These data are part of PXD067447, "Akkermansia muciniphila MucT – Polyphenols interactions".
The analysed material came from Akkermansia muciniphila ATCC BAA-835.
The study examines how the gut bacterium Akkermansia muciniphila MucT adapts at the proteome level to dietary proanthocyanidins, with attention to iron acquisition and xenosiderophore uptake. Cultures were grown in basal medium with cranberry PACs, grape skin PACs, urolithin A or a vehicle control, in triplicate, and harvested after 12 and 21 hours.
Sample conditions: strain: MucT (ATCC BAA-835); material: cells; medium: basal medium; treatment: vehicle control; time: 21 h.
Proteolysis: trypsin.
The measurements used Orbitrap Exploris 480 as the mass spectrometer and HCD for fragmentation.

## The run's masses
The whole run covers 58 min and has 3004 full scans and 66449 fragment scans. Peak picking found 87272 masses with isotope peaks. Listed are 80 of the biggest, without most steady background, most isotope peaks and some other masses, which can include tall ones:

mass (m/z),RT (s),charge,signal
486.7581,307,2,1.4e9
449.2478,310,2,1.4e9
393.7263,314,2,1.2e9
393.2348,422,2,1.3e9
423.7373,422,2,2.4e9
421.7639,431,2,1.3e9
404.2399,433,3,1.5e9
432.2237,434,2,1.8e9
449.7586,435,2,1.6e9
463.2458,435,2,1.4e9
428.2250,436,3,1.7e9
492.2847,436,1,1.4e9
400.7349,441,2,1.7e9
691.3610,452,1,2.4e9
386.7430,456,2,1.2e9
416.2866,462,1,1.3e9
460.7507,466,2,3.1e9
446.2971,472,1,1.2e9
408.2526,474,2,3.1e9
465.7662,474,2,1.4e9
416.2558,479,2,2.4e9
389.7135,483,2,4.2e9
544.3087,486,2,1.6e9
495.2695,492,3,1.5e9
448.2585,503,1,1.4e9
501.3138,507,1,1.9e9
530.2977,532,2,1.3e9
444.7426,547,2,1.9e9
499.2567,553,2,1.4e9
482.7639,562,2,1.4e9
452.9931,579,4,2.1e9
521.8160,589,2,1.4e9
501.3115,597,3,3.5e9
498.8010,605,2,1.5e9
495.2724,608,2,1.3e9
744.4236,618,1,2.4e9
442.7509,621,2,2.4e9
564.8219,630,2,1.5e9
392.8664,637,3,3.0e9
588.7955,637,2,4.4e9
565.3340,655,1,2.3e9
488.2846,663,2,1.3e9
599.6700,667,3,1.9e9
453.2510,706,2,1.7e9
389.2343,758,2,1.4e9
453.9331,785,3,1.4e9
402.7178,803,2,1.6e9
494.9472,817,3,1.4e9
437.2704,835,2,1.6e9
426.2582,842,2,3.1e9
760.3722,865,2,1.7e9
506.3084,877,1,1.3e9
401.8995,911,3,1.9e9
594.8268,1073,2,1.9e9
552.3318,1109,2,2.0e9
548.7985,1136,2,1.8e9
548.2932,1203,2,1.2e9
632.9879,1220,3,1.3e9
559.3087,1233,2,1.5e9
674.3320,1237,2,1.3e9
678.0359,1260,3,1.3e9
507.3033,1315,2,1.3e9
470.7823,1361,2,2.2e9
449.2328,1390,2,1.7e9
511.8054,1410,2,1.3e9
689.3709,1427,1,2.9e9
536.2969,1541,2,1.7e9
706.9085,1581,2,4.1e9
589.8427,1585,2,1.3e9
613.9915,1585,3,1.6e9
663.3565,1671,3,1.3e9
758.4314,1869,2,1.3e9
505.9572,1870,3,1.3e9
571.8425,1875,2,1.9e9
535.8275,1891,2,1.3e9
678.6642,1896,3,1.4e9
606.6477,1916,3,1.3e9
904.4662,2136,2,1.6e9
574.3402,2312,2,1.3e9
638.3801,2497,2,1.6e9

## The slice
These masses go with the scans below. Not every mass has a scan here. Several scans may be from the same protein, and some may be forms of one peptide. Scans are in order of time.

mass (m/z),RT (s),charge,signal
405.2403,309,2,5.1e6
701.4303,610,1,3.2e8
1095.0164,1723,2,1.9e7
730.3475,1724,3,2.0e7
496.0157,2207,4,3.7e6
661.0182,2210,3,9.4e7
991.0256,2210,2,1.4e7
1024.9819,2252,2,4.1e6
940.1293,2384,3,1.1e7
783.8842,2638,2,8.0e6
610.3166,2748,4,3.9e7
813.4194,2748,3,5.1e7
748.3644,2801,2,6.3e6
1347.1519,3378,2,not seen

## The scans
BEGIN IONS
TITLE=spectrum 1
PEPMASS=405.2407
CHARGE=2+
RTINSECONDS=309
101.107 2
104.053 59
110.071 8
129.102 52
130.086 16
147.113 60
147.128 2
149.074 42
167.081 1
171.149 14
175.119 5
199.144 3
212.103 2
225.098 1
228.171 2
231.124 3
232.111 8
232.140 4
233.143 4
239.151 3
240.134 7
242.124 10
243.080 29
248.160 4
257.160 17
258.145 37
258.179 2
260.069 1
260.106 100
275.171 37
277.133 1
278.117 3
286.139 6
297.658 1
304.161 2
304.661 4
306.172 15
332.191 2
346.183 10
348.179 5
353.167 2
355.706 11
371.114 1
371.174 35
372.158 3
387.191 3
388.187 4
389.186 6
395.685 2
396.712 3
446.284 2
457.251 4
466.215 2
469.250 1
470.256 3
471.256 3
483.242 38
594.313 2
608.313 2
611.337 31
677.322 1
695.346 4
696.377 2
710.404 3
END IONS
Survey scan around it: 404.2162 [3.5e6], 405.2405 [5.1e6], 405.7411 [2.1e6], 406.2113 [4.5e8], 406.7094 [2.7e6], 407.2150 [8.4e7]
Best candidate: VVKHGNR
Assignment confidence: 99%
From: Anthranilate phosphoribosyltransferase (trpD, B2ULG6)
Fragment matches: 483.242 is y4 | 611.337 is y5 | 306.172 is y5^2 | 171.149 is a2 | 355.706 is y6^2 | 242.124 is y4^2 | 346.183 is y3 | 110.071 is imm H | 175.119 is y1 | 199.144 is b2 | 710.404 is y6 | 101.107 is imm K | 594.313 is y5-NH3 | 466.215 is y4-NH3 | 446.284 is b4-H2O | 297.658 is y5-NH3^2

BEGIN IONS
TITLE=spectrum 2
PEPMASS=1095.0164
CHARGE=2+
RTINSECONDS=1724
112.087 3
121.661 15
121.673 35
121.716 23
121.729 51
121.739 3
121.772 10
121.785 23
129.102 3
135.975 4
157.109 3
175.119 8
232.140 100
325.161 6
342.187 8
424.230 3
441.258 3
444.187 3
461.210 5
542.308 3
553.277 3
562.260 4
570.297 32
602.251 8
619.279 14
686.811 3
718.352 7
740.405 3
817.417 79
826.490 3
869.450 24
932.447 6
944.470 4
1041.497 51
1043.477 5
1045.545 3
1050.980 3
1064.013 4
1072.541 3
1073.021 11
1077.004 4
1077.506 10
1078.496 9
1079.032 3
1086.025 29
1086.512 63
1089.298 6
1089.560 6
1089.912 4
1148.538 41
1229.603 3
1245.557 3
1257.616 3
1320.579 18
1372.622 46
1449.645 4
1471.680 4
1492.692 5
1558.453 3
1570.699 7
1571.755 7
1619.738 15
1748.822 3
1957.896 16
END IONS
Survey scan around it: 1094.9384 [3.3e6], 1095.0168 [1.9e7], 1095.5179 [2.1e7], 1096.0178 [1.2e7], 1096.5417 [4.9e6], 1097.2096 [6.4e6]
Best candidate: ANRVEGLEGDCIDVVGTGGDGR
Assignment confidence: 99%
From: Anthranilate phosphoribosyltransferase (trpD, B2ULG6)
Fragment matches: 232.140 is y2 | 817.417 is y9 | 1086.512 is prec-NH3^2 | 1041.497 is b10 | 1372.622 is b13 | 1148.538 is y12 | 570.297 is b5 | 1086.025 is prec-H2O^2 | 869.450 is b8 | 1320.579 is y14 | 1957.896 is b20 | 1619.738 is y17 | 619.279 is y7 | 602.251 is y7-NH3 | 342.187 is b3 | 175.119 is y1 | 718.352 is y8 | 325.161 is b3-NH3 | 932.447 is y10 | 461.210 is y5 | 1471.680 is b14 | 1449.645 is y15 | 562.260 is y6 | 157.109 is y1-H2O | 444.187 is y5-NH3 | 740.405 is b7 | 1050.980 is y21-NH3^2 | 441.258 is b4 | 686.811 is b13^2 | 112.087 is imm R-NH3 | 424.230 is b4-NH3 | 553.277 is b5-NH3 | 1245.557 is y13-H2O | 542.308 is a5

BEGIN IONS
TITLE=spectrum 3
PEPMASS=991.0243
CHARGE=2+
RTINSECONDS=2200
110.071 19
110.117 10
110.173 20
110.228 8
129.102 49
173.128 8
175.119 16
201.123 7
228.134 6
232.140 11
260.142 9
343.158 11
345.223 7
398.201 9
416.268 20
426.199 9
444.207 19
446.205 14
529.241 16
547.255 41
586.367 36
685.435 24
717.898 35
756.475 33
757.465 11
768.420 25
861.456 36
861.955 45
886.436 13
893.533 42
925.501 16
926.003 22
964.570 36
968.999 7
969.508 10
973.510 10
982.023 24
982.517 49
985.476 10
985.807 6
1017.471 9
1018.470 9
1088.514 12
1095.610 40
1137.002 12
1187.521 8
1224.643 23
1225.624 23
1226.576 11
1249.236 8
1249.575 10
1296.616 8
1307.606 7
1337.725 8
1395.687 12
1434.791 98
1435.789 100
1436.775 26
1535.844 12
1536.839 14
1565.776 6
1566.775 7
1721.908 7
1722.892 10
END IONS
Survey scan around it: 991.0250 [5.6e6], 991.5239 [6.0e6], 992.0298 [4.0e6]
Best candidate: MKGETPLEMAHAVGIALGR
Assignment confidence: 99%
From: Anthranilate phosphoribosyltransferase (trpD, B2ULG6)
Fragment matches: 1435.789 is y14 iso1 | 1434.791 is y14 | 982.517 is prec-NH3^2 | 861.955 is y17^2 iso1 | 893.533 is y9 | 547.255 is b5 | 1095.610 is y11 | 586.367 is y6 | 964.570 is y10 | 861.456 is y17^2 | 717.898 is y14^2 | 756.475 is y8 | 768.420 is y15^2 | 982.023 is prec-H2O^2 | 685.435 is y7 | 1224.643 is y12 | 926.003 is y18^2 iso1 | 416.268 is y4 | 110.071 is imm H | 529.241 is b5-H2O | 925.501 is y18^2 | 175.119 is y1 | 446.205 is b4 | 1536.839 is y15 iso1 | 886.436 is b8 | 1395.687 is b13 | 1535.844 is y15 | 1088.514 is b10 | 232.140 is y2 | 260.142 is b2 | 1018.470 is b9 iso1 | 1017.471 is b9 | 1337.725 is y13 | 1296.616 is b12 | 1566.775 is b15 iso1 | 345.223 is y3 | 1721.908 is y17 | 228.134 is int AVG | 1565.776 is b15

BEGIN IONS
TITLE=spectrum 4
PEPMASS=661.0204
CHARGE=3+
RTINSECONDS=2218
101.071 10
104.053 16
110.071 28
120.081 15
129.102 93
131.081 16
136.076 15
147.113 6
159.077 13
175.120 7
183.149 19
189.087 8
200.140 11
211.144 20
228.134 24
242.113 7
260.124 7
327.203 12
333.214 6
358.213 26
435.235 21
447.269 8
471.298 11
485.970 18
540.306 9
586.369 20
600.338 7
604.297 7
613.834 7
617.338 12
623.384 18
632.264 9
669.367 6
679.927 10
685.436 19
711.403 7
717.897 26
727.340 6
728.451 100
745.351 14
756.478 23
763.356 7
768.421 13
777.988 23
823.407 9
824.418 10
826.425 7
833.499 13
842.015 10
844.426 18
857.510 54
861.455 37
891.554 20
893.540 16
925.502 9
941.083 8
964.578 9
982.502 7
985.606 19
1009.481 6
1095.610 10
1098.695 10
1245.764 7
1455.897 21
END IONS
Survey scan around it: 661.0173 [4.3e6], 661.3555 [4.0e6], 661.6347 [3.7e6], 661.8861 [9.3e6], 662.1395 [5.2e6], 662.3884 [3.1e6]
Same neutral mass as scan 3, at another charge and at about the same time. The peaks in common include scan 3's y8, y9, y10, y11, y14^2, y15^2, y17^2 and y18^2.
Best candidate: MKGETPLEMAHAVGIALGR
Assignment confidence: 99%
From: Anthranilate phosphoribosyltransferase (trpD, B2ULG6)
Fragment matches: 861.455 is y17^2 | 110.071 is imm H | 717.897 is y14^2 | 228.134 is int AVG | 756.478 is y8 | 586.369 is y6 | 685.436 is y7 | 893.540 is y9 | 104.053 is imm M | 768.421 is y15^2 | 617.338 is y18^3 | 1095.610 is y11 | 925.502 is y18^2 | 964.578 is y10 | 447.269 is y9^2 | 175.120 is y1 | 669.367 is y13^2
Likely also present: SATMTTGLVVQVPLFIKPGEKISVK [z=4] - 147.113 is y1 | 159.077 is b2 | 260.124 is b3 | 333.214 is y3 | 857.510 is y8 | 985.606 is y9 | 1098.695 is y10 | 1245.764 is y11 | 1455.897 is y13

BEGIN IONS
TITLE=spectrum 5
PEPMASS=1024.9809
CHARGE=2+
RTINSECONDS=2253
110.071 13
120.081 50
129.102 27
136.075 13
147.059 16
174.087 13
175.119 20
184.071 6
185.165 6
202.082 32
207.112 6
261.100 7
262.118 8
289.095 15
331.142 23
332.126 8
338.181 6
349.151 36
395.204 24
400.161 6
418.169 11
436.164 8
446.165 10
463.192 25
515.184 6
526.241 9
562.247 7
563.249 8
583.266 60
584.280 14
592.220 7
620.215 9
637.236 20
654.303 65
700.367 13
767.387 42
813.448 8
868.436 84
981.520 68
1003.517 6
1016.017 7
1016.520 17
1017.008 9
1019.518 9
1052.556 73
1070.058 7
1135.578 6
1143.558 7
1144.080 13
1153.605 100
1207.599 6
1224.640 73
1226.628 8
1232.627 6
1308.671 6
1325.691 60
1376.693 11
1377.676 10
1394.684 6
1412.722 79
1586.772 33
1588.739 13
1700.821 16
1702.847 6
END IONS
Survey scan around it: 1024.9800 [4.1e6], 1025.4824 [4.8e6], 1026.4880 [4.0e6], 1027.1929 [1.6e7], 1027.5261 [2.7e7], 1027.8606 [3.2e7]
Best candidate: NSFNC(pam)STATALTLAGMGYR
Assignment confidence: 90%
From: Anthranilate phosphoribosyltransferase (trpD, B2ULG6)
Fragment matches: 1153.605 is y11 | 868.436 is y8 | 1412.722 is y14 | 1052.556 is y10 | 1224.640 is y12 | 981.520 is y9 | 654.303 is y6 | 1325.691 is y13 | 583.266 is y5 | 120.081 is imm F | 767.387 is y7 | 349.151 is b3 | 1586.772 is y15 | 202.082 is b2 | 463.192 is b4 | 395.204 is y3 | 331.142 is b3-H2O | 637.236 is b5 | 175.119 is y1 | 1700.821 is y16 | 289.095 is int NC(pam) | 174.087 is a2 | 136.075 is imm Y | 446.165 is b4-NH3 | 526.241 is y4 | 620.215 is b5-NH3 | 262.118 is int FN | 332.126 is b3-NH3 | 436.164 is int FNC(pam) | 261.100 is int NC(pam)-CO | 184.071 is b2-H2O | 338.181 is y2 | 1308.671 is y13-NH3

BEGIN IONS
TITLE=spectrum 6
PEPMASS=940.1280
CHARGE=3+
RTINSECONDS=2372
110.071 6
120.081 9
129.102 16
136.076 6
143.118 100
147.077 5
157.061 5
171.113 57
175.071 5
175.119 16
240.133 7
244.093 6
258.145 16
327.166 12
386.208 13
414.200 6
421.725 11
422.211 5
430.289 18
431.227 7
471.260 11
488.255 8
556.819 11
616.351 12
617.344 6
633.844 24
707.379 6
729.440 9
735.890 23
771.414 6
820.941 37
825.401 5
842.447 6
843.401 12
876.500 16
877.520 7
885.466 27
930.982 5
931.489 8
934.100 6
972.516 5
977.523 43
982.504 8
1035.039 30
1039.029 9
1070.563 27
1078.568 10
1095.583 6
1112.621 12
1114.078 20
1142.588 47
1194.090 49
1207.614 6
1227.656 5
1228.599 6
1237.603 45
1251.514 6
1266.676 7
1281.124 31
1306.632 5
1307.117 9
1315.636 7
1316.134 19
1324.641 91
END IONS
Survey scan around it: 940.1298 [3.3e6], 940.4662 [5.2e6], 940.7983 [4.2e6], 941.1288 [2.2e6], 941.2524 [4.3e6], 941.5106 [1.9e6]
Best candidate: AVSSSCGSADALEGLGFPLDVAPEDVRR
Assignment confidence: 99%
From: Anthranilate phosphoribosyltransferase (trpD, B2ULG6)
Fragment matches: 143.118 is a2 | 1324.641 is y26^2 | 171.113 is b2 | 1194.090 is y23^2 | 1142.588 is y22^2 | 1237.603 is y24^2 | 977.523 is y18^2 | 820.941 is y15^2 | 1281.124 is y25^2 | 1035.039 is y19^2 | 1070.563 is y20^2 | 885.466 is y16^2 | 633.844 is y11^2 | 735.890 is y13^2 | 1114.078 is y21^2 | 1316.134 is y26-NH3^2 | 430.289 is y3 | 175.119 is y1 | 258.145 is b3 | 386.208 is y6^2 | 327.166 is b4-H2O | 421.725 is y7^2 | 471.260 is y8^2 | 120.081 is imm F | 1266.676 is y11 | 1315.636 is y26-H2O^2 | 240.133 is b3-H2O | 1228.599 is y24-H2O^2 | 414.200 is b5-H2O | 771.414 is y6 | 842.447 is y7 | 707.379 is y12^2 | 175.071 is int SS | 157.061 is int SS-H2O | 147.077 is int SS-CO

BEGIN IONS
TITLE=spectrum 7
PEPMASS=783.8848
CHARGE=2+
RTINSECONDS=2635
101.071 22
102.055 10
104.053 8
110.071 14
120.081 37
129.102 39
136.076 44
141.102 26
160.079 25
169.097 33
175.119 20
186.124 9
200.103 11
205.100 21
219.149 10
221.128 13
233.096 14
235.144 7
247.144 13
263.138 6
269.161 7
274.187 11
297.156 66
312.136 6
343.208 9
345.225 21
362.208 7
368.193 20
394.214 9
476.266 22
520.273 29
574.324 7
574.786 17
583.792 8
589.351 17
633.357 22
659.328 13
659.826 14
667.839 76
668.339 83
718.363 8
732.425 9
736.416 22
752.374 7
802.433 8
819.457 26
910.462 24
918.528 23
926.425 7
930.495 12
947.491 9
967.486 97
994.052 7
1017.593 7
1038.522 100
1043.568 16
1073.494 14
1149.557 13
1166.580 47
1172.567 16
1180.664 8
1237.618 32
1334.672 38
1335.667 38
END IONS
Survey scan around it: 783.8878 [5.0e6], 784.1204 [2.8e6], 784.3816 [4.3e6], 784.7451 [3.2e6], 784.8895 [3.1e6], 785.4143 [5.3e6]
Best candidate: MTPAQAGC(pam)FLMGLR
Assignment confidence: 90%
From: Anthranilate phosphoribosyltransferase (trpD, B2ULG6)
Fragment matches: 1038.522 is y9 | 967.486 is y8 | 668.339 is y12^2 iso1 | 667.839 is y12^2 | 297.156 is int PAQ | 1166.580 is y10 | 1335.667 is y12 iso1 | 1334.672 is y12 | 120.081 is imm F | 169.097 is int PA | 1237.618 is y11 | 141.102 is int PA-CO | 910.462 is y7 | 101.071 is imm Q | 736.416 is y6 | 476.266 is y4 | 345.225 is y3 | 205.100 is a2 | 368.193 is int PAQA | 175.119 is y1 | 589.351 is y5 | 659.826 is y12-NH3^2 iso1 | 233.096 is b2 | 1073.494 is b10-H2O | 659.328 is y12-NH3^2 | 1149.557 is y10-NH3 | 200.103 is int AQ | 718.363 is y13^2 | 104.053 is imm M | 583.792 is y10^2 | 312.136 is b3-H2O

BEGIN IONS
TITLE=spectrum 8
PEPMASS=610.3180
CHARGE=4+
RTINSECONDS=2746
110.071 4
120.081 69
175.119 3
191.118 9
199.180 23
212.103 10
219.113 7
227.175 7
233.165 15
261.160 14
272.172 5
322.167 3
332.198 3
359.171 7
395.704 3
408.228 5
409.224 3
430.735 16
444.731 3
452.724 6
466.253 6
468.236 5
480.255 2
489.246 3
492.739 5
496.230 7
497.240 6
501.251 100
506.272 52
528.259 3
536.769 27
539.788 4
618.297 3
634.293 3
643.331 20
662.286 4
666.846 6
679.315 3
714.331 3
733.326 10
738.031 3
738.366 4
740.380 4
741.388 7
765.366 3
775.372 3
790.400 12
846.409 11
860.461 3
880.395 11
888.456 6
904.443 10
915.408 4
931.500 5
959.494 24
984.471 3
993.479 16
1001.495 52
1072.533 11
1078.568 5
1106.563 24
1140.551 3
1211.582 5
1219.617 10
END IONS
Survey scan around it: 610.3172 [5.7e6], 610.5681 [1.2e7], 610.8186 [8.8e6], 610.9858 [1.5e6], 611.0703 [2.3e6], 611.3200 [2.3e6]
Best candidate: LLDERNFAFLFAPNFHPSFR
Assignment confidence: 99%
From: Anthranilate phosphoribosyltransferase (trpD, B2ULG6)
Fragment matches: 501.251 is y8^2 | 120.081 is imm F | 506.272 is y4 | 1001.495 is y8 | 536.769 is y9^2 | 959.494 is b8 | 1106.563 is b9 | 199.180 is a2 | 643.331 is y5 | 233.165 is int FL-CO | 261.160 is int FL | 790.400 is y6 | 1072.533 is y9 | 904.443 is y7 | 1219.617 is prec^2 | 212.103 is int PN | 191.118 is int FA-CO | 741.388 is b6 | 227.175 is b2 | 219.113 is int FA | 496.230 is int PNFH | 359.171 is int PNF | 888.456 is b7 | 666.846 is y11^2 | 452.724 is y7^2 | 1078.568 is a9 | 408.228 is int FLF | 492.739 is y8-NH3^2 | 931.500 is a8 | 740.380 is y12^2 | 110.071 is imm H | 738.366 is y18^3 iso1 | 175.119 is y1 | 444.731 is b7^2 | 984.471 is y8-NH3 | 489.246 is y4-NH3 | 860.461 is a7 | 332.198 is int AFL | 528.259 is y9-NH3^2 | 395.704 is y6^2 | 322.167 is y5^2 | 738.031 is y18^3 | 480.255 is b8^2

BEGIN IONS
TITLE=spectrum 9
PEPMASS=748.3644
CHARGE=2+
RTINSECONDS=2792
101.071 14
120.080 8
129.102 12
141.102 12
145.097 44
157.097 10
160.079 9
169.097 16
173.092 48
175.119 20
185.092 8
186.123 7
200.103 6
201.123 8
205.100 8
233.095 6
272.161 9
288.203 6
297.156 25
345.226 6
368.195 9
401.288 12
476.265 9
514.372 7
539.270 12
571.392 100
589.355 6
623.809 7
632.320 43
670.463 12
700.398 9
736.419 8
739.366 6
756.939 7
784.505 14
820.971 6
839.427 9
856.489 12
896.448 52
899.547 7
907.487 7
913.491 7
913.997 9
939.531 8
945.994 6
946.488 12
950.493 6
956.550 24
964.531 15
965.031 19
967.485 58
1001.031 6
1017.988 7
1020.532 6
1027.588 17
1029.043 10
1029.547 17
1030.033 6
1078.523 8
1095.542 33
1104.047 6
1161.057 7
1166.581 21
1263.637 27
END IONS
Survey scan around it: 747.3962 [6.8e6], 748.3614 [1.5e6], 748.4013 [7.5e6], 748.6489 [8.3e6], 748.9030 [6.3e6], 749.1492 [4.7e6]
Compared with scan 7, this peptide measures about 71.04 Da lighter. Shared peaks include scan 7's b2, y1, y3, y4, y5 and y6. Moved by the same mass: that scan's y7 to 839.427, y8 to 896.448, y9 to 967.485, y10 to 1095.542, y11 to 1166.581.
Best candidate: MTPAQAGCFLMGLR
Assignment confidence: 99%
From: Anthranilate phosphoribosyltransferase (trpD, B2ULG6)
Fragment matches: 967.485 is y9 | 896.448 is y8 | 632.320 is y12^2 | 1095.542 is y10 | 1263.637 is y12 | 297.156 is int PAQ | 1166.581 is y11 | 175.119 is y1 | 101.071 is imm Q | 839.427 is y7 | 476.265 is y4 | 368.195 is int PAQA | 205.100 is a2 | 1078.523 is y10-NH3 | 736.419 is y6 | 120.080 is imm F | 623.809 is y12-NH3^2 | 739.366 is prec-H2O^2 | 233.095 is b2 | 288.203 is y2 | 345.226 is y3 | 589.355 is y5
Likely also present: TAVTDIEM(ox)FRKLLDEGQAGDNVGLLLR [z=4] - 173.092 is b2 | 272.161 is b3 | 401.288 is y3 | 514.372 is y4 | 571.392 is y5 | 670.463 is y6 | 784.505 is y7 | 956.550 is y9 | 1027.588 is y10

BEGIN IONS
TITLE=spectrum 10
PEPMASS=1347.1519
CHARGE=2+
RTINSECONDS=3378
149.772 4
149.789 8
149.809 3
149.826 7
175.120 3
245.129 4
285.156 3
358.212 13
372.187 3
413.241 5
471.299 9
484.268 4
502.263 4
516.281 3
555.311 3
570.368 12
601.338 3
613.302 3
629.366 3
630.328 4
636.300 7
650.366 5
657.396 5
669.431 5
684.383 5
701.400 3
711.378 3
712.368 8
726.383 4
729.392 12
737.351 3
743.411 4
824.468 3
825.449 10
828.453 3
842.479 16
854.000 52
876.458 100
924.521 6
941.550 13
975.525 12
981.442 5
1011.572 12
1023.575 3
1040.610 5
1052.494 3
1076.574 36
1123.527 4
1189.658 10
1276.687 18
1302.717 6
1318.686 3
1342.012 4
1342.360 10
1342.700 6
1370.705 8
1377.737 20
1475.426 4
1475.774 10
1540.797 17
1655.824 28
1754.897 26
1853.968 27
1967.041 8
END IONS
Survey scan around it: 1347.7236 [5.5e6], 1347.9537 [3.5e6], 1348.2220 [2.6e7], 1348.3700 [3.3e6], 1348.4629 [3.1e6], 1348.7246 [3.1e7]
Best candidate: ILDALAAGQDLTADMAAAGFADIMDGR
Assignment confidence: 60%
From: Anthranilate phosphoribosyltransferase (trpD, B2ULG6), if the peptide is right
Fragment matches: 413.241 is b4 | 981.442 is y9 | 1123.527 is y11 | 1052.494 is y10 | 175.120 is y1

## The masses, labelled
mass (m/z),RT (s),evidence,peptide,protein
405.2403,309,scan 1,VVKHGNR,trpD
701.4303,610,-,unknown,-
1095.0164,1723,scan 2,ANRVEGLEGDCIDVVGTGGDGR,trpD
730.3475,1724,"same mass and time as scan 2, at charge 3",ANRVEGLEGDCIDVVGTGGDGR,trpD
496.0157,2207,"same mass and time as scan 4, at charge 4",MKGETPLEMAHAVGIALGR,trpD
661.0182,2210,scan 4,MKGETPLEMAHAVGIALGR,trpD
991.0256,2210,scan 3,MKGETPLEMAHAVGIALGR,trpD
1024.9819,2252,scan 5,NSFNC(pam)STATALTLAGMGYR,trpD
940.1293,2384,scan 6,AVSSSCGSADALEGLGFPLDVAPEDVRR,trpD
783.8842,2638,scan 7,MTPAQAGC(pam)FLMGLR,trpD
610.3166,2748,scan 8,LLDERNFAFLFAPNFHPSFR,trpD
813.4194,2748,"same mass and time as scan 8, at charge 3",LLDERNFAFLFAPNFHPSFR,trpD
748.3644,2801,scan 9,MTPAQAGCFLMGLR,trpD
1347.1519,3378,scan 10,ILDALAAGQDLTADMAAAGFADIMDGR (uncertain),"trpD, if the peptide is right"

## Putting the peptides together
- Scans 1, 2, 3, 4, 5, 6, 7, 8 and 9: 7 peptides of Anthranilate phosphoribosyltransferase (trpD, B2ULG6). These scans cover residues 231-359 of its 530 residues. Scan 10 may belong here too.